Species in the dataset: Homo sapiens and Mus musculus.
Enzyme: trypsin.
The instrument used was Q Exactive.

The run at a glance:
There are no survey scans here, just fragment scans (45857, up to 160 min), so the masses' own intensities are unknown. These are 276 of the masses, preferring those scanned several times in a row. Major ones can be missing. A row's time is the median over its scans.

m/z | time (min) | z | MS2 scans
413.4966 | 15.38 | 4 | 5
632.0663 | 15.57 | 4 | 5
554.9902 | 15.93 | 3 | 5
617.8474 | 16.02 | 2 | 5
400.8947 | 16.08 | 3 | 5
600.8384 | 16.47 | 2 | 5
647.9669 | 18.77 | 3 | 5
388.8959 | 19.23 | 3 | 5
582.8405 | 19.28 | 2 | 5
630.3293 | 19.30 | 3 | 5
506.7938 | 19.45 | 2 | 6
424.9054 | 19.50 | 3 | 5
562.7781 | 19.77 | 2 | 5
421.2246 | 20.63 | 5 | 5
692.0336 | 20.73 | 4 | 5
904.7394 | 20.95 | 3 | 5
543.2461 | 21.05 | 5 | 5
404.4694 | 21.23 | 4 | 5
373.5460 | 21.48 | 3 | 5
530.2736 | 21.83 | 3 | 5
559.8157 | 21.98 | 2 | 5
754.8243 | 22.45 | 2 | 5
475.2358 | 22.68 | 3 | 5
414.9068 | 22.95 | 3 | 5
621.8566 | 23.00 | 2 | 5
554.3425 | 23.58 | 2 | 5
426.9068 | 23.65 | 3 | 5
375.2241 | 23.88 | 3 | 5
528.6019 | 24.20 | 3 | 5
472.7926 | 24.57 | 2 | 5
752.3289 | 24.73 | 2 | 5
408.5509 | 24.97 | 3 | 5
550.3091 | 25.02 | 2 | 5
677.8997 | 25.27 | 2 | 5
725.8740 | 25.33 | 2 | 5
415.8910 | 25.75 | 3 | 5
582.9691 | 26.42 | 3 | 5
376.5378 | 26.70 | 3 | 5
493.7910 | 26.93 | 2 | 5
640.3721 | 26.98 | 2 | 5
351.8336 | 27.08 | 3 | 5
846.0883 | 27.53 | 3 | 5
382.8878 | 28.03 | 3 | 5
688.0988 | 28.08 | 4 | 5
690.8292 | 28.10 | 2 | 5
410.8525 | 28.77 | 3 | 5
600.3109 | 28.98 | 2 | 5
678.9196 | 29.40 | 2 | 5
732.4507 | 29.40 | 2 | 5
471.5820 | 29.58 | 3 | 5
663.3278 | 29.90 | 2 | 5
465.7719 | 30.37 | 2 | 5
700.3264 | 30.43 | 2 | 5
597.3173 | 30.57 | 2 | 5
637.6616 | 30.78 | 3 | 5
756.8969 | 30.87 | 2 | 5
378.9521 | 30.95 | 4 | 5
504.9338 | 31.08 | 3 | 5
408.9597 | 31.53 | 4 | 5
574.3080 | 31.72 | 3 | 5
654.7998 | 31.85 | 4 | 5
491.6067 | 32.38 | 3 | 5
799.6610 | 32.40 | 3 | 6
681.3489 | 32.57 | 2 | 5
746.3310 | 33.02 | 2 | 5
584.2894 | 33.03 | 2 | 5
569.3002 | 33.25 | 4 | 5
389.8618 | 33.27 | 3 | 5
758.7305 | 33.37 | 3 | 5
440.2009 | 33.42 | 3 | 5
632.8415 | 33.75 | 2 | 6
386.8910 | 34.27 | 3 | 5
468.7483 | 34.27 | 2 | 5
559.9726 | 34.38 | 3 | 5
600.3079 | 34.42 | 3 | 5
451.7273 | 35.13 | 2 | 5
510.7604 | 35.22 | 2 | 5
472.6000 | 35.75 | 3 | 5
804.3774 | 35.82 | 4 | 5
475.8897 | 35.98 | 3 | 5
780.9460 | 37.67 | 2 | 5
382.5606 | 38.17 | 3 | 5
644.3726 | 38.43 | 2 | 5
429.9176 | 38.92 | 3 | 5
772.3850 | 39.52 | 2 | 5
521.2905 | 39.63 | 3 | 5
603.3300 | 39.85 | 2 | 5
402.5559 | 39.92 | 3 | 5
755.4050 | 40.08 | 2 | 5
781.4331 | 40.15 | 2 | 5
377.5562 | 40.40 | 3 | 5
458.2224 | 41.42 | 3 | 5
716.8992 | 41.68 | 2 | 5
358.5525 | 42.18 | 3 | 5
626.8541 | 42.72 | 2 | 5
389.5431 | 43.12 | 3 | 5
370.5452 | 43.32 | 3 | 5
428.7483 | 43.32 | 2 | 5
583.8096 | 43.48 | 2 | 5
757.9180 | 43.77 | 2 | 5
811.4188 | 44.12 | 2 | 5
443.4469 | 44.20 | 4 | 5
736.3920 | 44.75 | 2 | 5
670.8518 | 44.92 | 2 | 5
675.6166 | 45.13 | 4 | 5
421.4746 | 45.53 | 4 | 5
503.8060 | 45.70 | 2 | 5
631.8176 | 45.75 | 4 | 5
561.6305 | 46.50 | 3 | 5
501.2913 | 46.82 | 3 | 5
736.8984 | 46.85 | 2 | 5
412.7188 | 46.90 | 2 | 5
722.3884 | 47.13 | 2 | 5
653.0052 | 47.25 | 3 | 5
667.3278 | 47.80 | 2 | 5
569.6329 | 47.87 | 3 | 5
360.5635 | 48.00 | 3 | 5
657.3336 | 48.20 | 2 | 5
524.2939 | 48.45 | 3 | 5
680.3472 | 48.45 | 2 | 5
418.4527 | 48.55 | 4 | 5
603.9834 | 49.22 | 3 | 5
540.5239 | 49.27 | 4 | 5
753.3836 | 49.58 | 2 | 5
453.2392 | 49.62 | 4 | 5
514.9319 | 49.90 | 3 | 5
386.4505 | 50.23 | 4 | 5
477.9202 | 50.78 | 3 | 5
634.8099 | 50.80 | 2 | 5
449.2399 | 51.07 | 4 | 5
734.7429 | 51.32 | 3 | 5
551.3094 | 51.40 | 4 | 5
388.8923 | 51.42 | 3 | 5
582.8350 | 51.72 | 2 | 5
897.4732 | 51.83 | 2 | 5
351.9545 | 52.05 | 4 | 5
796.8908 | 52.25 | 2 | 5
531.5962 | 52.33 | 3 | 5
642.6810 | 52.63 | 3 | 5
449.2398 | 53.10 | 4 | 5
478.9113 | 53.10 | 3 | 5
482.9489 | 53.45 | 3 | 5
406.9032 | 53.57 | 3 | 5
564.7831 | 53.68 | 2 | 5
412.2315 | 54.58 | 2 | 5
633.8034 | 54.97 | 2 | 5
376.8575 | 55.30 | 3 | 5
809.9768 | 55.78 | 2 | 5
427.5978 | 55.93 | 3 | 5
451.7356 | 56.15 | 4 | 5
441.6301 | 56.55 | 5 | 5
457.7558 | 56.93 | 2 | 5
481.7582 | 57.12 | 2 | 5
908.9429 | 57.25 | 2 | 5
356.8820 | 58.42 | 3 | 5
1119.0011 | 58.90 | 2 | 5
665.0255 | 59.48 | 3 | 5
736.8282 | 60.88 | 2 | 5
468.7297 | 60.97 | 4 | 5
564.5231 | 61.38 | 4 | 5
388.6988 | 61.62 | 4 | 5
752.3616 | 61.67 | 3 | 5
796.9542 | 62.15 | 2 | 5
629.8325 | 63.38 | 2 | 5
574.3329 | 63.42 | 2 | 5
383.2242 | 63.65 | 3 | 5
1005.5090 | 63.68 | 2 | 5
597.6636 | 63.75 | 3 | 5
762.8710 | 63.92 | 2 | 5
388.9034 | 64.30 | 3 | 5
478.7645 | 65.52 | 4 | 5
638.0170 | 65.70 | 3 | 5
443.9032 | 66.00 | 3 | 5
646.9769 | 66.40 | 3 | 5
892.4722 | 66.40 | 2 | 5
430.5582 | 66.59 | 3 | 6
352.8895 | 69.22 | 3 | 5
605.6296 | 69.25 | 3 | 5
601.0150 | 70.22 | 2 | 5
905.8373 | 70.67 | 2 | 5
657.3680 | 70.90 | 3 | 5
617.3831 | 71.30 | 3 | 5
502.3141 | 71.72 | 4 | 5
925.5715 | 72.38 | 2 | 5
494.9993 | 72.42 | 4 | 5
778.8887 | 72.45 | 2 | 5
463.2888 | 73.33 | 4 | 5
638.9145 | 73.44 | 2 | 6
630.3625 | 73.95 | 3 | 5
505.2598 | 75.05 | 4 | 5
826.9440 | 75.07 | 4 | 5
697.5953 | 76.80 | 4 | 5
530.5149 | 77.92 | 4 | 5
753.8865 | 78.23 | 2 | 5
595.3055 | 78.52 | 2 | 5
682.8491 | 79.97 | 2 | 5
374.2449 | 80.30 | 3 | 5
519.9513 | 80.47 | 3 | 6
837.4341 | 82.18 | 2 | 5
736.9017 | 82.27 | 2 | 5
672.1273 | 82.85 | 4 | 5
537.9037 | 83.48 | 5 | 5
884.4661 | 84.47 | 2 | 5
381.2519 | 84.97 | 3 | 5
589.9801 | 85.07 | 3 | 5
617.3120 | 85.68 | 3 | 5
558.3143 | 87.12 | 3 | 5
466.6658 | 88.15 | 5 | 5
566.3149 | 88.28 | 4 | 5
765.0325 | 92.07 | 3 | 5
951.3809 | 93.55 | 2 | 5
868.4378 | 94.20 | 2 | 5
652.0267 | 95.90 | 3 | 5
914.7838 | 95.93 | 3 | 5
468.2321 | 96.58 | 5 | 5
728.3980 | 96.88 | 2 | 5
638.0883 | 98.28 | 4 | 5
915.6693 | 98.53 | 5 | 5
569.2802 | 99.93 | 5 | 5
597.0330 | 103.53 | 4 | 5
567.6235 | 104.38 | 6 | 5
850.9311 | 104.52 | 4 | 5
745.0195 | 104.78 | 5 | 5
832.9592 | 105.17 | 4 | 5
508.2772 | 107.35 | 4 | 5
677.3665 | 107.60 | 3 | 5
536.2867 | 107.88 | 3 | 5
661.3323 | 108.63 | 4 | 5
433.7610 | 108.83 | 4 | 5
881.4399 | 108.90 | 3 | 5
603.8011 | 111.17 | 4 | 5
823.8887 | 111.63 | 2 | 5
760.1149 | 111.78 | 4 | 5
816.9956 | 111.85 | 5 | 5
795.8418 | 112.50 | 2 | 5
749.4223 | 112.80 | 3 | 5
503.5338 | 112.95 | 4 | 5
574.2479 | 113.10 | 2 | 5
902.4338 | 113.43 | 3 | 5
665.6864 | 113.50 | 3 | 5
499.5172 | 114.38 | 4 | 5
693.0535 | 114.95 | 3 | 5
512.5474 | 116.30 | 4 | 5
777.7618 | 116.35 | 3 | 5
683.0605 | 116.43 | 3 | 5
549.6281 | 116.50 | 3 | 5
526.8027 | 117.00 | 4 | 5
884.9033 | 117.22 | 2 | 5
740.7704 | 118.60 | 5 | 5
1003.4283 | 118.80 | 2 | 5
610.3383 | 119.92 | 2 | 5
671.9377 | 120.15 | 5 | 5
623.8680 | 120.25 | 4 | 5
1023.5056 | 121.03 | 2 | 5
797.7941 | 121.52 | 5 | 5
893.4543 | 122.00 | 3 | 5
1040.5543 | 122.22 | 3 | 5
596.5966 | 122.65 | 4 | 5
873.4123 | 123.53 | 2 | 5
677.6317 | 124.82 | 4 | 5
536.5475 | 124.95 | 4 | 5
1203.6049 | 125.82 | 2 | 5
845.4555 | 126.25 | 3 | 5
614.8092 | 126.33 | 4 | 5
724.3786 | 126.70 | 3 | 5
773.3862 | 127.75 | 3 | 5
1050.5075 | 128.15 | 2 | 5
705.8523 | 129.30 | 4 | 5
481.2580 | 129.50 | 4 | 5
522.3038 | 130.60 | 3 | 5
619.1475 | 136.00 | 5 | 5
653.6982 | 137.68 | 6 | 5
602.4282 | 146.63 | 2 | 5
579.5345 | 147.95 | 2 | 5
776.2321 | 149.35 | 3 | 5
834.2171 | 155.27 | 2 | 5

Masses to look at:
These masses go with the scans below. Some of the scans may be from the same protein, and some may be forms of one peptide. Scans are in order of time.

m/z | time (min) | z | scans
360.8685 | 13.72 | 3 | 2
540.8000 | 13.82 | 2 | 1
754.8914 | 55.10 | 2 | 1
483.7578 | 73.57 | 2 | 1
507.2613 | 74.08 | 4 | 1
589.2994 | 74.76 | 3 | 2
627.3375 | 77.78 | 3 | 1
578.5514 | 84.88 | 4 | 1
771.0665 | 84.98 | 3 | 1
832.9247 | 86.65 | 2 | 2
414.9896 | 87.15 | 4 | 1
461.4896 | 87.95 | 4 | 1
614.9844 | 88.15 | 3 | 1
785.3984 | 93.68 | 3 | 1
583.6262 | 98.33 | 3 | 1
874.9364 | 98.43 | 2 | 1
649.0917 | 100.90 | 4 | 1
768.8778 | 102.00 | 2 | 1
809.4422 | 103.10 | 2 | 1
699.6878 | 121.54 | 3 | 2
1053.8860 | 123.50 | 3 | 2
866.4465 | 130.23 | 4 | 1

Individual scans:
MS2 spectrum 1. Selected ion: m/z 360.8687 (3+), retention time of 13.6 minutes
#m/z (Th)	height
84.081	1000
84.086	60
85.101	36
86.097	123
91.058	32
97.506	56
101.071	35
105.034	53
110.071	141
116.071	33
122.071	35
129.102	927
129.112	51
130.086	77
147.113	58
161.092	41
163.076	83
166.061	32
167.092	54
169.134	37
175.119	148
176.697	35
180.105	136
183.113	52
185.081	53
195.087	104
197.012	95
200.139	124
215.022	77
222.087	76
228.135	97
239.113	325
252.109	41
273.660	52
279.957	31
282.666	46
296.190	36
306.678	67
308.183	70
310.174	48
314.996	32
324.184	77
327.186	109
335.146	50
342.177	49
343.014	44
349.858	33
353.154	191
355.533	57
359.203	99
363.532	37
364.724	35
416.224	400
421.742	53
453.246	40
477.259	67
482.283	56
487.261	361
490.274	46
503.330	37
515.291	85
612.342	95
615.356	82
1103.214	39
Potential peptides:
#1 THNLKAGPSR (almost certain, 99%)
Fragment ions:
84.08  immonium K-NH3
86.10  immonium L/I
110.07  immonium H
129.11  immonium R
175.12  y1+
180.11  y3++
239.11  b2+
308.18  y6++
324.18  b6-H2O++
327.19  y9+++
335.15  b3-H2O+
342.18  y3-NH3+
353.15  b3+
359.20  y3+
364.72  y7++
416.22  y4+
421.74  y8++
487.26  y5+
490.27  y9++
615.36  y6+

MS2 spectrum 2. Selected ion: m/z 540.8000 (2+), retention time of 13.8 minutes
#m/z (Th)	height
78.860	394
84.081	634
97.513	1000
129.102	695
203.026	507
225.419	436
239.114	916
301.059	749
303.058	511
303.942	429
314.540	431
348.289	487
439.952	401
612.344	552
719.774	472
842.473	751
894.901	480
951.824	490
Potential peptides:
#1 THNLKAGPSR (about even, 60%)
Fragment ions:
84.08  immonium K-NH3
239.11  b2+
842.47  y8+

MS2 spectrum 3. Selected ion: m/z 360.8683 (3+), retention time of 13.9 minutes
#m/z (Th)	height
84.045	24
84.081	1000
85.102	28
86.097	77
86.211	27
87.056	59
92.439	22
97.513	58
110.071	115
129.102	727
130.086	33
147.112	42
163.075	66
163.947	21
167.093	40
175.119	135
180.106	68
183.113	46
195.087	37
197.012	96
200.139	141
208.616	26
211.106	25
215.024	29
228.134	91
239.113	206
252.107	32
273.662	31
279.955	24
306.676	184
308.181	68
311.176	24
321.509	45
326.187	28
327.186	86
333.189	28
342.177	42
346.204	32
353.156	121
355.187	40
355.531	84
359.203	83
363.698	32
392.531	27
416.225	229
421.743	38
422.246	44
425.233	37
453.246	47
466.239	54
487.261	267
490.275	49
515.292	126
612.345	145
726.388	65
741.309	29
Same precursor as scan 1 and at about the same time. The peaks in common include scan 1's y3+, y3++, y4+, y5+, y6++, y8++, y9++ and y9+++.
Potential peptides:
#1 THNLKAGPSR (almost certain, 99%)
Fragment ions:
84.08  immonium K-NH3
86.10  immonium L/I
87.06  immonium N
110.07  immonium H
175.12  y1+
180.11  y3++
208.62  y4++
239.11  b2+
308.18  y6++
327.19  y9+++
333.19  b6++
342.18  y3-NH3+
353.16  b3+
359.20  y3+
416.23  y4+
421.74  y8++
466.24  b4+
487.26  y5+
490.28  y9++

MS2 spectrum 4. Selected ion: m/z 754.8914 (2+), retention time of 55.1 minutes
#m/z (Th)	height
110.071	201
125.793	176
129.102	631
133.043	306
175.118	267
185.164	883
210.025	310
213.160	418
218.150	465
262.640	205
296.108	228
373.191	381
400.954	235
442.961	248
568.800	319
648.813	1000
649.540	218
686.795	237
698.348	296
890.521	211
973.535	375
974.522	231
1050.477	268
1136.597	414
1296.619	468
Potential peptides:
#1 IVC[Carbamidomethyl]YEEKQIQAK (almost certain, 99%)
Fragment ions:
129.10  y1-H2O+
133.04  immonium C(cam)
185.16  a2+
213.16  b2+
218.15  y2+
373.19  b3+
568.80  y9++
648.81  y10++
698.35  y11++
973.54  y8+
1050.48  b8+
1136.60  y9+
1296.62  y10+

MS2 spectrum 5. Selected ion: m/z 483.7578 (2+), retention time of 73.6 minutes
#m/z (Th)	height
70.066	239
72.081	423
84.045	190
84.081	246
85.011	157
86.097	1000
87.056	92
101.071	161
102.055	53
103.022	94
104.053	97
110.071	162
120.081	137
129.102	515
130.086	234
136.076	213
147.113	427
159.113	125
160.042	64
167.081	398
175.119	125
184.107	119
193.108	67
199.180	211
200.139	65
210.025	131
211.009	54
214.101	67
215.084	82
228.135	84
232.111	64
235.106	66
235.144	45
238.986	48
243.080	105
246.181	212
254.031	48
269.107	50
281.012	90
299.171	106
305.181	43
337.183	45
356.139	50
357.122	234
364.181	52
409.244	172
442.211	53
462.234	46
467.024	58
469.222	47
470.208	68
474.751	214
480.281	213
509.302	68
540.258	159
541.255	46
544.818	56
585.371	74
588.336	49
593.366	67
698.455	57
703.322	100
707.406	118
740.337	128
Potential peptides:
#1 QMNLAYVK (almost certain, 99%)
Fragment ions:
72.08  immonium V
84.05  immonium Q-NH3
84.08  immonium K-NH3
86.10  immonium L/I
87.06  immonium N
101.07  a1+
104.05  immonium M
129.10  y1-H2O+
130.09  y1-NH3+
136.08  immonium Y
147.11  y1+
200.14  NL-CO internal
228.14  NL internal
232.11  a2+
235.11  AY internal
243.08  b2-NH3+
246.18  y2+
299.17  NLA internal
356.14  b3-H2O+
357.12  b3-NH3+
409.24  y3+
462.23  NLAY internal
469.22  b4-H2O+
470.21  b4-NH3+
474.75  precursor-H2O++
480.28  y4+
540.26  b5-H2O+
593.37  y5+
703.32  b6-H2O+
707.41  y6+

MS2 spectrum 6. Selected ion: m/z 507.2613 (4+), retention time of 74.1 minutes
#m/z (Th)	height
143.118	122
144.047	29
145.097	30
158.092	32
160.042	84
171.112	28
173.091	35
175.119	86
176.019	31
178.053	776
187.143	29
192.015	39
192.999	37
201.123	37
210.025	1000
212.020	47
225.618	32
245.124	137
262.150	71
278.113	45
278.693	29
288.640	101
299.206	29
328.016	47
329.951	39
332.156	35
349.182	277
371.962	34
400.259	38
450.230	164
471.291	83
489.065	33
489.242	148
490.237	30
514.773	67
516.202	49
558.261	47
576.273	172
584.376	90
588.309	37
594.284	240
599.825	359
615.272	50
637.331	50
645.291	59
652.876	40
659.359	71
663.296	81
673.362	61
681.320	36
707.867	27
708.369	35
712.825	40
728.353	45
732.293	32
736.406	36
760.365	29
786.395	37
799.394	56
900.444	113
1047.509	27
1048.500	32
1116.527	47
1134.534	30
Potential peptides:
#1 GLKTALVERDDFSSGTSSR (almost certain, 99%)
Fragment ions:
143.12  a2+
145.10  TA-CO internal
158.09  y1-NH3+
171.11  b2+
173.09  TA internal
175.12  y1+
225.62  y4++
245.12  y2-NH3+
262.15  y2+
288.64  y6-H2O++
299.21  b3+
332.16  y3-NH3+
349.18  y3+
400.26  b4+
450.23  y4+
471.29  b5+
489.24  y5-H2O+
516.20  ERDD internal
576.27  y6-H2O+
584.38  b6+
594.28  y6+
599.83  b11++
673.36  b12++
681.32  y7+
707.87  b13-H2O++
708.37  b13-NH3++
712.83  y13-H2O++

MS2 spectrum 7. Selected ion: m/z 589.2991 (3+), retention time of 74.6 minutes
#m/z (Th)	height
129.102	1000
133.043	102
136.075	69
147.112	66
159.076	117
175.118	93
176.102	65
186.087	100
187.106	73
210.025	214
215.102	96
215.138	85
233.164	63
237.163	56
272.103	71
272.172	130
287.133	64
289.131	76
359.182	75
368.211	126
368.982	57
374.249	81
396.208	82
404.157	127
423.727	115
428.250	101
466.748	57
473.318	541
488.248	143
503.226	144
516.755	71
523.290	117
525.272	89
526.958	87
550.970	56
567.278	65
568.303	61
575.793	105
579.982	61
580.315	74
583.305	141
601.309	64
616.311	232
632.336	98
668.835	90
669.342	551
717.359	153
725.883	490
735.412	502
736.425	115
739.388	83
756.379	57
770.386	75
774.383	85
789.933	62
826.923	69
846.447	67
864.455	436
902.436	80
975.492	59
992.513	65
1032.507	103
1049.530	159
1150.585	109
Potential peptides:
#1 C[Carbamidomethyl]KDVLTGQEFDVRAK (almost certain, 99%)
Fragment ions:
129.10  y1-H2O+
133.04  a1+
147.11  y1+
159.08  TG internal
186.09  GQ internal
187.11  DV-CO internal
215.10  DV internal
215.14  LT internal
237.16  y4++
272.10  b2-NH3+
287.13  TGQ internal
289.13  b2+
359.18  b6++
368.21  y6++
374.25  y3+
404.16  b3+
423.73  y7-H2O++
473.32  y4+
488.25  y8-NH3++
503.23  b4+
516.76  y9-NH3++
525.27  y9++
567.28  y10-NH3++
575.79  y10++
616.31  b5+
632.34  y11++
717.36  b6+
735.41  y6+
739.39  y13++
774.38  b7+
846.45  y7-H2O+
864.46  y7+
902.44  b8+
975.49  y8-NH3+
992.51  y8+
1032.51  y9-NH3+
1049.53  y9+
1150.59  y10+

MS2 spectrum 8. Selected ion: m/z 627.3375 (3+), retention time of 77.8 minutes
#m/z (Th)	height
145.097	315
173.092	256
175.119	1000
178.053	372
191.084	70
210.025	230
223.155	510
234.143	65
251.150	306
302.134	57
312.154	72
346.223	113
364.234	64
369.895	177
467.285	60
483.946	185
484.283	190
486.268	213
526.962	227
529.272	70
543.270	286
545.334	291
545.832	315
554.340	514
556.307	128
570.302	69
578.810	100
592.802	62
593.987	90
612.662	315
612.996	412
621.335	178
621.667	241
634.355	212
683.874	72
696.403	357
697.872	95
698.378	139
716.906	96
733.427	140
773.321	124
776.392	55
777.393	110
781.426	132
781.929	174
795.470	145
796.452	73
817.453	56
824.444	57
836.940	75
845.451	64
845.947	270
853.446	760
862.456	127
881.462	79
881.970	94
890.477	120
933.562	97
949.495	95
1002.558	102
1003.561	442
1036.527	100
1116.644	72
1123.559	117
Potential peptides:
#1 TAEENLDRRVPIPVDR (highly likely, 90%)
Fragment ions:
145.10  a2+
173.09  b2+
175.12  y1+
302.13  b3+
312.15  PVD internal
467.29  y8-H2O++
486.27  y4+
526.96  y13+++
543.27  b9++
545.33  y9-H2O++
545.83  y9-NH3++
554.34  y9++
592.80  b10++
621.34  precursor-H2O+++
621.67  precursor-NH3+++
696.40  y6+
697.87  b12++
698.38  b12++ M+1
716.91  y12-NH3++
781.43  y13-NH3++
781.93  y13-NH3++ M+1
795.47  y7+
845.45  y14-H2O++
845.95  y14-NH3++
853.45  b15++
881.46  y15-NH3++
881.97  y15-NH3++ M+1
933.56  y8-H2O+

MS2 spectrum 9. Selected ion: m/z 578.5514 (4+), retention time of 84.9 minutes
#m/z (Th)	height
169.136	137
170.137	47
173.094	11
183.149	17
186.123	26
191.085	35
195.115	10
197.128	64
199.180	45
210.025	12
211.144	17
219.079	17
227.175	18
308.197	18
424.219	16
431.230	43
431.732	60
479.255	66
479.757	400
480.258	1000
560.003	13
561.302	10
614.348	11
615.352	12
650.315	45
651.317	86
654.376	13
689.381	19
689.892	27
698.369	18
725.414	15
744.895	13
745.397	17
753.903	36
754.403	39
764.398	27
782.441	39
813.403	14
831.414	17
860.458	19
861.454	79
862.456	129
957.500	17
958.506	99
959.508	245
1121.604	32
Potential peptides:
#1 SMAEDTINAAVKTHNLKAGPSR (highly likely, 90%)
Fragment ions:
191.09  a2+
219.08  b2+
615.35  y6+
654.38  y12++
689.89  y13++
698.37  y20+++
725.41  y14++
782.44  y15++

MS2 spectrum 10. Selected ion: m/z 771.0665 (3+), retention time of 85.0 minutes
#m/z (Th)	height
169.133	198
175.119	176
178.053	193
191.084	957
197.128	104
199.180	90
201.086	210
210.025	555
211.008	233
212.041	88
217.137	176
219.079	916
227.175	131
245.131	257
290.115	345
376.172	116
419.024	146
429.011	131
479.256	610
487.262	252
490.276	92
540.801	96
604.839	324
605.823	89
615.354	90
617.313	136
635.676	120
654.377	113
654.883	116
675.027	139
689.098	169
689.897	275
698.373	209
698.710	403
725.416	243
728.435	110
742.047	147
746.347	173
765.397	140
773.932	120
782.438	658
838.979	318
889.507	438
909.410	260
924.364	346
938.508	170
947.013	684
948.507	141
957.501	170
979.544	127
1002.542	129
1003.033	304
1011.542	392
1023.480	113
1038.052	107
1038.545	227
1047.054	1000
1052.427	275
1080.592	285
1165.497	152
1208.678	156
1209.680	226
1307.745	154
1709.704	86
The same neutral mass as scan 9, at another charge and at about the same time. Shared peaks include that scan's b2+, y6+, y12++, y13++, y14++, y15++ and y20+++.
Potential peptides:
#1 SMAEDTINAAVKTHNLKAGPSR (almost certain, 99%)
Fragment ions:
175.12  y1+
191.08  a2+
201.09  AE internal
219.08  b2+
290.12  b3+
487.26  y5+
490.28  y9++
540.80  y10++
604.84  y11++
615.35  y6+
654.38  y12++
654.88  y12++ M+1
689.90  y13++
698.37  y20+++
698.71  y20+++ M+1
725.42  y14++
728.44  y7+
765.40  precursor-NH3+++
773.93  y15-NH3++
782.44  y15++
838.98  y16++
889.51  y17++
938.51  y18-NH3++
947.01  y18++
979.54  y9+
1002.54  y19-H2O++
1003.03  y19-NH3++
1011.54  y19++
1038.05  y20-H2O++
1038.55  y20-NH3++
1047.05  y20++
1080.59  y10+
1208.68  y11+
1209.68  y11+ M+1
1307.75  y12+

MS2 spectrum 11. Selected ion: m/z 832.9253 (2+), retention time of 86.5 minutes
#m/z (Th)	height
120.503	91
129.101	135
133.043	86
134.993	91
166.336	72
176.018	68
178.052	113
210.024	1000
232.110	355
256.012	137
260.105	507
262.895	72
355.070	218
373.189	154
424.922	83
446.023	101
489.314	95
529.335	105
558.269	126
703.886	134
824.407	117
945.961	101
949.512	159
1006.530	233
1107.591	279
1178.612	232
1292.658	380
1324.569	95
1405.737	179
Potential peptides:
#1 C[Carbamidomethyl]VINATGPFTDSVRK (almost certain, 99%)
Fragment ions:
129.10  y1-H2O+
133.04  a1+
232.11  a2+
260.11  b2+
373.19  b3+
489.31  y4+
558.27  b5+
824.41  precursor-NH3++
949.51  y8+
1006.53  y9+
1107.59  y10+
1178.61  y11+
1292.66  y12+
1405.74  y13+

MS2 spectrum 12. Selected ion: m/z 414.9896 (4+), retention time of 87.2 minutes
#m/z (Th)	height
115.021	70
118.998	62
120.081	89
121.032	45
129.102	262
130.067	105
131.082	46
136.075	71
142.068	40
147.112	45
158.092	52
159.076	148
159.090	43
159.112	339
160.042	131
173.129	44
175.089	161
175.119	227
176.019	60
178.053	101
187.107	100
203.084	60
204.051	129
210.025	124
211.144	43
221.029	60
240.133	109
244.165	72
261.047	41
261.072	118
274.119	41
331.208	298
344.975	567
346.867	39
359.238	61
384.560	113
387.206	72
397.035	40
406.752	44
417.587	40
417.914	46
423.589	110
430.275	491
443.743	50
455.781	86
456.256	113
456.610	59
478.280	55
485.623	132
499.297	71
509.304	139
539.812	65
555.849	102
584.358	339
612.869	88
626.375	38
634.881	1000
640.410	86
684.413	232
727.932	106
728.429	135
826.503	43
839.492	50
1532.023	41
Potential peptides:
#1 MASVTGKRWPIVGVR (almost certain, 99%)
Fragment ions:
131.08  AS-CO internal
158.09  y1-NH3+
159.08  AS internal
159.09  immonium W
159.11  SV-CO internal
175.09  a2+
175.12  y1+
187.11  SV internal
203.08  b2+
211.14  PI internal
331.21  y3+
423.59  y11+++
430.28  y4+
456.61  y12+++
485.62  y13+++
509.30  y14+++
555.85  y9++
584.36  y10++
626.38  y11-NH3++
634.88  y11++
640.41  y6+
684.41  y12++
727.93  y13++
728.43  y13++ M+1

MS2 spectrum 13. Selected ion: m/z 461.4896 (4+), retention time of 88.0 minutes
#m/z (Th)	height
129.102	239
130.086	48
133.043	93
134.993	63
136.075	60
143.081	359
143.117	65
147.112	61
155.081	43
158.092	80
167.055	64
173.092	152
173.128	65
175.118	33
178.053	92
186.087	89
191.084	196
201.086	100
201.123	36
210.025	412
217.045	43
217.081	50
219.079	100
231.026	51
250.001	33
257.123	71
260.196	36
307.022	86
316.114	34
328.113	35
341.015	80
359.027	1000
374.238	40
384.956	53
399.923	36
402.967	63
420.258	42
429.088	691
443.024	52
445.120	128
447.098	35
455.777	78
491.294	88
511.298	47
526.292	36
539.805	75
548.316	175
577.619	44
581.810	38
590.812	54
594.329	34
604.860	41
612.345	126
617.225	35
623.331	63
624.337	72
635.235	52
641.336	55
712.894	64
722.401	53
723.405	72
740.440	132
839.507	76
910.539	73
Against scan 9, the neutral mass is about 468.25 Da lighter. Recurring here: scan 9's b2+. Moved by the same mass, divided by the ion's charge: scan 9's y12++ to 420.26 (y7++ here), y13++ to 455.78 (y8++ here), y14++ to 491.29 (y9++ here), y15++ to 548.32 (y10++ here).
Potential peptides:
#1 SMAEDTINAAVKTHNLK (almost certain, 99%)
Fragment ions:
129.10  y1-H2O+
130.09  y1-NH3+
147.11  y1+
191.08  a2+
219.08  b2+
257.12  NAA internal
260.20  y2+
316.11  AED internal
374.24  y3+
420.26  y7++
455.78  y8++
491.29  y9++
511.30  y4+
539.81  y10-NH3++
548.32  y10++
594.33  y5-H2O+
604.86  y11++
612.35  y5+
617.23  b6-H2O+
635.24  b6+
712.89  y13++
740.44  y6+
839.51  y7+
910.54  y8+

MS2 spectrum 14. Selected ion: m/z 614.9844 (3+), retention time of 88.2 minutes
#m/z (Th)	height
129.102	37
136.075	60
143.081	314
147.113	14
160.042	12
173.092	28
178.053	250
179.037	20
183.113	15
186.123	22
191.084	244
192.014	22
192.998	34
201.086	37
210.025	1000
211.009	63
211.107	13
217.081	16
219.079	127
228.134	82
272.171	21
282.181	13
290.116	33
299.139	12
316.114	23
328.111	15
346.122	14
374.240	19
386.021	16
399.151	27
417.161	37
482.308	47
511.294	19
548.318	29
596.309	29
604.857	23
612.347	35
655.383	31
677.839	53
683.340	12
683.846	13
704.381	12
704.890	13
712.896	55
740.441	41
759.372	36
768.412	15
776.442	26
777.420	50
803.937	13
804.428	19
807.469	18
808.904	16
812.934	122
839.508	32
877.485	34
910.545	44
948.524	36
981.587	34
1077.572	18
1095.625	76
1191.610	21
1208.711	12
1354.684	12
Same neutral mass as scan 13, at another charge and at about the same time. Recurring here: scan 13's y4+, y5+, y6+, y7+, y8+, y10++, y11++ and y13++.
Potential peptides:
#1 SMAEDTINAAVKTHNLK (almost certain, 99%)
Fragment ions:
129.10  y1-H2O+
147.11  y1+
191.08  a2+
219.08  b2+
290.12  b3+
316.11  AED internal
328.11  EDT-H2O internal
346.12  EDT internal
374.24  y3+
417.16  AEDT internal
511.29  y4+
548.32  y10++
604.86  y11++
612.35  y5+
655.38  y12++
704.38  y13-NH3++
712.90  y13++
740.44  y6+
768.41  y14-H2O++
777.42  y14++
803.94  y15-H2O++
804.43  y15-NH3++
812.93  y15++
839.51  y7+
910.55  y8+
981.59  y9+
1095.63  y10+
1208.71  y11+

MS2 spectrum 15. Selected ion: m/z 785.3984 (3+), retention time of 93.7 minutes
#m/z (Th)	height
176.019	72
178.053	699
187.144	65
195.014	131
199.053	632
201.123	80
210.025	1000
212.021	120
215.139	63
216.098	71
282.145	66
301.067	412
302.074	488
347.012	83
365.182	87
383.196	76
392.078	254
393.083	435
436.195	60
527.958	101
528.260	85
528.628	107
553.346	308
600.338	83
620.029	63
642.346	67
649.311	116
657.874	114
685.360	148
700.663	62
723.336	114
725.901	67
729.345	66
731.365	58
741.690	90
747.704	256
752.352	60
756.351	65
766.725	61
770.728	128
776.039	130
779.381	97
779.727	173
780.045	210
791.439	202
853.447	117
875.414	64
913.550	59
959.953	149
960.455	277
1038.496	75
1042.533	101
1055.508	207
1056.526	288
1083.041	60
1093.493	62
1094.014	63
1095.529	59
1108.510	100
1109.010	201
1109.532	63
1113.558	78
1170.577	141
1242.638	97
Compared with scan 8, the neutral mass is about 474.18 Da heavier. Recurring here: that scan's b15++. Shifted by that mass, divided by the ion's charge: that scan's y1+ to 649.31 (y6+ here), y4+ to 960.46 (y9+ here), y6+ to 1170.58 (y11+ here), y9++ to 791.44 (y14++ here).
Potential peptides:
#1 TAEENLDRRVPIPVDRSC[Carbamidomethyl]GGL (about even, 60%)
Fragment ions:
528.26  y10-H2O++
649.31  y6+
779.73  precursor-NH3+++
791.44  y14++
853.45  b15++
960.46  y9+
1056.53  y10-NH3+
1083.04  y19-NH3++
1170.58  y11+

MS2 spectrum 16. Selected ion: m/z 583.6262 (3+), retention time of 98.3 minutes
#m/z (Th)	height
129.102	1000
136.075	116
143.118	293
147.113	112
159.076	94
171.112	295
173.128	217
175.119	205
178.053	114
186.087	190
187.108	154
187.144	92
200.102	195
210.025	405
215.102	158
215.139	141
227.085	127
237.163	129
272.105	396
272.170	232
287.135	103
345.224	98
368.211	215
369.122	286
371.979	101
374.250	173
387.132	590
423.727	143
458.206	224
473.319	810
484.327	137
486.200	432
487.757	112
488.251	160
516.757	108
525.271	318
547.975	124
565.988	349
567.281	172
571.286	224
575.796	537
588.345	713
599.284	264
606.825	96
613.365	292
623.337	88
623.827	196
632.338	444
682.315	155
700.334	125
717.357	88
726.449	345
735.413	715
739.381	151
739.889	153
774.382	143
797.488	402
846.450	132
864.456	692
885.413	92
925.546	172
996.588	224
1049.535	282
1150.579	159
Relative to scan 7, this peptide measures about 17.02 Da lighter. Shared peaks include that scan's y6++, y7+, y9+, y9++, y10+, y10++, y11++ and y13++. Moved by the same mass: that scan's b2+ to 272.11, b3+ to 387.13, b4+ to 486.20, b5+ to 599.28, b6+ to 700.33.
Potential peptides:
#1 C[Pyro-carbamidomethyl]KDVLTGQEFDVRAK (more likely than not, 75%)
Fragment ions:
129.10  y1-H2O+
147.11  y1+
159.08  TG internal
186.09  GQ internal
187.11  DV-CO internal
187.14  LT-CO internal
215.10  DV internal
215.14  LT internal
237.16  y4++
272.11  b2+
287.14  TGQ internal
368.21  y6++
369.12  b3-H2O+
374.25  y3+
387.13  b3+
423.73  y7-H2O++
458.21  a4+
473.32  y4+
486.20  b4+
487.76  y8-H2O++
488.25  y8-NH3++
516.76  y9-NH3++
525.27  y9++
567.28  y10-NH3++
571.29  a5+
575.80  y10++
588.35  y5+
599.28  b5+
623.34  y11-H2O++
623.83  y11-NH3++
632.34  y11++
682.32  b6-H2O+
700.33  b6+
735.41  y6+
739.38  y13++
739.89  y13++ M+1
846.45  y7-H2O+
864.46  y7+
885.41  b8+
1049.54  y9+
1150.58  y10+

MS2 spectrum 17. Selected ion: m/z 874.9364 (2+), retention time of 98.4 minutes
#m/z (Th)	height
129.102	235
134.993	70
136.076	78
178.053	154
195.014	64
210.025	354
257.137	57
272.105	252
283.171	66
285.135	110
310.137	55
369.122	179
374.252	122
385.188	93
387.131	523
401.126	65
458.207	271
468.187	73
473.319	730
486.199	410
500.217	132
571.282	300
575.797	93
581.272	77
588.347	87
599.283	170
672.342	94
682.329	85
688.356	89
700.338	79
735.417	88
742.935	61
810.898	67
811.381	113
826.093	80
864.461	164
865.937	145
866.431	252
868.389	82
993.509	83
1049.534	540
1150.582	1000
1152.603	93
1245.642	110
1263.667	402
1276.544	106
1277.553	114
Against scan 7, the neutral mass is about 17.02 Da lighter. Recurring here: scan 7's y3+, y4+, y6+, y7+, y9+, y10+ and y10++. Moved by the same mass: that scan's b3+ to 387.13, b4+ to 486.20, b5+ to 599.28, b6+ to 700.34.
Potential peptides:
#1 C[Pyro-carbamidomethyl]KDVLTGQEFDVRAK (more likely than not, 75%)
Fragment ions:
129.10  y1-H2O+
272.11  b2+
369.12  b3-H2O+
374.25  y3+
387.13  b3+
458.21  a4+
468.19  b4-H2O+
473.32  y4+
486.20  b4+
575.80  y10++
581.27  b10++
588.35  y5+
599.28  b5+
672.34  a6+
682.33  b6-H2O+
700.34  b6+
735.42  y6+
864.46  y7+
865.94  precursor-H2O++
866.43  precursor-NH3++
868.39  b8-NH3+
1049.53  y9+
1150.58  y10+
1245.64  y11-H2O+
1263.67  y11+
1276.54  b11+
1277.55  b11+ M+1

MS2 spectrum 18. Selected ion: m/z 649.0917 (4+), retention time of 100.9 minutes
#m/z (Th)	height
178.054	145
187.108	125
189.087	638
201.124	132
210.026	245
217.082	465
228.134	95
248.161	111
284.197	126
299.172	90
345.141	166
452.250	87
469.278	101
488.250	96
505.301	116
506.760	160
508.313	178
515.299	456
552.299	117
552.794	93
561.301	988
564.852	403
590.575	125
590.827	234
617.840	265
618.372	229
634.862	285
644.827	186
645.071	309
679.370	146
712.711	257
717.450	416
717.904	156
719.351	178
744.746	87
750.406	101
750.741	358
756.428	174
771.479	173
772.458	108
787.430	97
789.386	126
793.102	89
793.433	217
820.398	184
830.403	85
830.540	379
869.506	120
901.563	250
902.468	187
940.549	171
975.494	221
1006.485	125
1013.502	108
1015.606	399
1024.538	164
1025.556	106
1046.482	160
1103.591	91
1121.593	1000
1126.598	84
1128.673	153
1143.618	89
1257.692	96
Potential peptides:
#1 SEQLTDRSEISLLPSDIDRYKK (highly likely, 90%)
Fragment ions:
189.09  a2+
217.08  b2+
345.14  b3+
552.30  y9-H2O++
552.79  y9-NH3++
561.30  y9++
617.84  y10++
644.83  precursor-NH3++++
712.71  y18+++
717.90  y12++
750.41  y19+++
793.10  y20+++
793.43  y20+++ M+1
820.40  b15-NH3++
830.40  b7+
1024.54  y8+
1046.48  b9+
1103.59  y9-H2O+
1121.59  y9+
Likely interfering peptide: GLLNAIVIKETK, 2+, precursor 649.91. Ions: y2+ 248.16, b3+ 284.20, b5+ 469.28, y4+ 505.30, y6+ 717.45

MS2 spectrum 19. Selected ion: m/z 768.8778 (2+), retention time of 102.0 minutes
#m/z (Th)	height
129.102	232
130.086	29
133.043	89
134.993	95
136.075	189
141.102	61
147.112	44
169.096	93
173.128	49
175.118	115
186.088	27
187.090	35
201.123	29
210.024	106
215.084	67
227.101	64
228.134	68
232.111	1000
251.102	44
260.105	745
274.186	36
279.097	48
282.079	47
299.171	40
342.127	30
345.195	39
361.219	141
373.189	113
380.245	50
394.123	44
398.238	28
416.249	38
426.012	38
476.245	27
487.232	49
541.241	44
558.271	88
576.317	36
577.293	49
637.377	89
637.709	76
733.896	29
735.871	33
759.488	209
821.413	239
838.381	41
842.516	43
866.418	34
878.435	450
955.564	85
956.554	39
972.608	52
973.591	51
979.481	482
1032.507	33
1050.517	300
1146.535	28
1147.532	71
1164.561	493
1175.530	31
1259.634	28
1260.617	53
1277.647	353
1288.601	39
Against scan 11, this peptide measures about 128.10 Da lighter. Shared peaks include that scan's b2+, b3+ and b5+. Moved by the same mass: scan 11's y4+ to 361.22 (y3+ here), y8+ to 821.41 (y7+ here), y9+ to 878.44 (y8+ here), y10+ to 979.48 (y9+ here), y11+ to 1050.52 (y10+ here).
Potential peptides:
#1 C[Carbamidomethyl]VINATGPFTDSVR (almost certain, 99%)
Fragment ions:
133.04  a1+
175.12  y1+
186.09  NA internal
228.13  IN internal
232.11  a2+
260.11  b2+
274.19  y2+
299.17  INA internal
345.20  a3+
361.22  y3+
373.19  b3+
398.24  VINA internal
476.25  y4+
487.23  b4+
541.24  b5-NH3+
558.27  b5+
577.29  y5+
821.41  y7+
878.44  y8+
979.48  y9+
1032.51  y10-H2O+
1050.52  y10+
1147.53  y11-NH3+
1164.56  y11+
1259.63  y12-H2O+
1260.62  y12-NH3+
1277.65  y12+

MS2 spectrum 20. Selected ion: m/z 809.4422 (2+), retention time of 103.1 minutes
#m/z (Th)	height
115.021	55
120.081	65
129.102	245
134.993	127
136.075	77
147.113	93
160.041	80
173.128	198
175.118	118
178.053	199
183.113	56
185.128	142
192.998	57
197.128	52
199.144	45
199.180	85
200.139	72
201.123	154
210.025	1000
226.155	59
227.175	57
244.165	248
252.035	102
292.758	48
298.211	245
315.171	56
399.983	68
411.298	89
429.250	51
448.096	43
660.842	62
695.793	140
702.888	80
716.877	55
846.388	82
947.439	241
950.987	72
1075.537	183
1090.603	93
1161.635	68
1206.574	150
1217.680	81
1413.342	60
Potential peptides:
#1 LAILMKTAEENLDR as its M+1 isotope (almost certain, 99%)
Fragment ions:
175.12  y1+
185.13  b2+
298.21  b3+
411.30  b4+
429.25  AILM internal
716.88  y12++
846.39  y7+
947.44  y8+
1075.54  y9+
1206.57  y10+

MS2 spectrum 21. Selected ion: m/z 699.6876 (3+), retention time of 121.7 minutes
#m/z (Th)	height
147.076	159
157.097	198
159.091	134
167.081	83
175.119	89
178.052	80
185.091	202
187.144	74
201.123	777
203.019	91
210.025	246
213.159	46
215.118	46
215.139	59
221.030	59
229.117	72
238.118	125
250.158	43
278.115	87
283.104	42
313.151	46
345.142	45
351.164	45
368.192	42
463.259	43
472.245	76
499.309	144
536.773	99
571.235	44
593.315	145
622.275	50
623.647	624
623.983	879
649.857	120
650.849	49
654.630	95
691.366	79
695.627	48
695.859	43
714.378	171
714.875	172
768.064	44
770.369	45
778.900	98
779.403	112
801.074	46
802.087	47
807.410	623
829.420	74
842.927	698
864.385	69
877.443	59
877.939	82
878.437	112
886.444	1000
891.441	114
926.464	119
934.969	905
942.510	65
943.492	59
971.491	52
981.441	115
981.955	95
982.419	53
Potential peptides:
#1 DLPSAGEEILEVESEPRAR (almost certain, 99%)
Fragment ions:
157.10  PS-CO internal
167.08  PS-H2O internal
175.12  y1+
185.09  PS internal
201.12  a2+
229.12  b2+
250.16  y4++
313.15  PSAG internal
345.14  SAGE internal
499.31  y4+
536.77  y9++
571.24  PSAGEE internal
593.32  y10++
623.65  y17+++
623.98  y17+++ M+1
649.86  y11++
714.38  y12++
714.88  y12++ M+1
778.90  y13++
779.40  y13++ M+1
807.41  y14++
842.93  y15++
877.44  y16-H2O++
877.94  y16-H2O++ M+1
878.44  y16-H2O++ M+2
886.44  y16++
934.97  y17++
943.49  y8+

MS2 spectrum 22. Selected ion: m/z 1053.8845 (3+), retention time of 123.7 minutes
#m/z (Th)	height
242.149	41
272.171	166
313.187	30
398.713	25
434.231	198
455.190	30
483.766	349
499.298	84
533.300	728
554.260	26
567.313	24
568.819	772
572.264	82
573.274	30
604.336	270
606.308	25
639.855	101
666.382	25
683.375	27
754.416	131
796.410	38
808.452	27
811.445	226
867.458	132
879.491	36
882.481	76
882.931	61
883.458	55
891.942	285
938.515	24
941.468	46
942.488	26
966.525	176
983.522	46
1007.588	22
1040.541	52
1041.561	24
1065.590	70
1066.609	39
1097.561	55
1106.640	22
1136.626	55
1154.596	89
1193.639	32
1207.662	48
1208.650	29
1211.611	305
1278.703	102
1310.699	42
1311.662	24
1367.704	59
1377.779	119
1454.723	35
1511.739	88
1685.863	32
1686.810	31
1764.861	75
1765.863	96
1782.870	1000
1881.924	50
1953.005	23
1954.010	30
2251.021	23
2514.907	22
Potential peptides: unidentified

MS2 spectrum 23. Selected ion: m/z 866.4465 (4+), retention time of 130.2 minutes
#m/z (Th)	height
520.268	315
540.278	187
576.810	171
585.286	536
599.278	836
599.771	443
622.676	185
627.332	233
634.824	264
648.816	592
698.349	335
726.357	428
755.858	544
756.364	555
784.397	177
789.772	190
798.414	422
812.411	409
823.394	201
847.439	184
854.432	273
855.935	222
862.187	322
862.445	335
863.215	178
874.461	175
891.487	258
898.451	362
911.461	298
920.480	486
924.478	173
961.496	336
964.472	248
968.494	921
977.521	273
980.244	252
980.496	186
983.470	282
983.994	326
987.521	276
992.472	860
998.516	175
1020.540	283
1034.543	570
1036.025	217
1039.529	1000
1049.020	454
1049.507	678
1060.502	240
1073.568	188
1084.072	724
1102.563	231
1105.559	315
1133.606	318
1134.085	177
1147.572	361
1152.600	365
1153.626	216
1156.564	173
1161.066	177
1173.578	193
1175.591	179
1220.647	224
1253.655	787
Potential peptides:
#1 SADTQSISRNHVVDISESGLITIAGGKWTTYR (almost certain, 99%)
Fragment ions:
520.27  y9++
540.28  y4+
576.81  y10++
599.28  b11++
627.33  y11++
648.82  b12++
698.35  b13++
726.36  y5+
755.86  b14++
756.36  b14++ M+1
812.41  b15++
855.94  b16++
862.19  precursor-NH3++++
862.45  precursor-NH3++++ M+1
911.46  y7+
920.48  y17++
968.49  y8+
983.47  b19-H2O++
987.52  y27+++
992.47  b19++
1034.54  y19++
1039.53  y9+
1049.02  b20++
1060.50  b10+
1084.07  y20++
1105.56  b21++
1133.61  y21++
1147.57  b22-NH3++
1152.60  y10+
1253.66  y11+

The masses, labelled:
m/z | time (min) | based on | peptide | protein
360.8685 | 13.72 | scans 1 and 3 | THNLKAGPSR | GPD2
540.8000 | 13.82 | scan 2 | THNLKAGPSR (uncertain) | GPD2, if the peptide is right
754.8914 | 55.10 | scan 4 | IVC[Carbamidomethyl]YEEKQIQAK | MTIF2
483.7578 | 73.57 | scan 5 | QMNLAYVK | GPD2
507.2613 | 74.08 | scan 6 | GLKTALVERDDFSSGTSSR | GPD2
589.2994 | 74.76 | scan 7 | C[Carbamidomethyl]KDVLTGQEFDVRAK | GPD2
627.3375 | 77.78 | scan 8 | TAEENLDRRVPIPVDR | GPD2
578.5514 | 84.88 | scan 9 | SMAEDTINAAVKTHNLKAGPSR | GPD2
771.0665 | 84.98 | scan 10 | SMAEDTINAAVKTHNLKAGPSR | GPD2
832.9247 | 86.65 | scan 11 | C[Carbamidomethyl]VINATGPFTDSVRK | GPD2
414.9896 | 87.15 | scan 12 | MASVTGKRWPIVGVR | GPD2
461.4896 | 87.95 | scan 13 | SMAEDTINAAVKTHNLK | GPD2
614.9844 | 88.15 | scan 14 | SMAEDTINAAVKTHNLK | GPD2
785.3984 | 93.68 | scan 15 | TAEENLDRRVPIPVDRSC[Carbamidomethyl]GGL (uncertain) | GPD2, if the peptide is right
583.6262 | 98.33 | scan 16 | C[Pyro-carbamidomethyl]KDVLTGQEFDVRAK (uncertain) | GPD2, if the peptide is right
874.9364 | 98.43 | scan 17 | C[Pyro-carbamidomethyl]KDVLTGQEFDVRAK (uncertain) | GPD2, if the peptide is right
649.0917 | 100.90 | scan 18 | SEQLTDRSEISLLPSDIDRYKK | GPD2
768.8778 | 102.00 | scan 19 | C[Carbamidomethyl]VINATGPFTDSVR | GPD2
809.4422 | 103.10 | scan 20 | LAILMKTAEENLDR as its M+1 isotope | GPD2
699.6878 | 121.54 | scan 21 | DLPSAGEEILEVESEPRAR | MTIF2
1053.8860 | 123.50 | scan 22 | no label | -
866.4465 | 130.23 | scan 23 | SADTQSISRNHVVDISESGLITIAGGKWTTYR | GPD2

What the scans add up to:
- Scans 1, 3, 5, 6, 7, 8, 9, 10, 11, 12, 13, 14, 18, 19, 20 and 23: 13 peptides of Glycerol-3-phosphate dehydrogenase, mitochondrial (GPD2, P43304). These scans cover residues 34-41, 92-110, 270-299, 410-463, 511-525, 609-630 and 701-722 of its 727 residues. Scans 2, 15, 16 and 17 may belong here too.
- Scans 4 and 21: 2 peptides of Translation initiation factor IF-2, mitochondrial (MTIF2, P46199). These scans cover residues 423-441 and 709-720 of its 727 residues.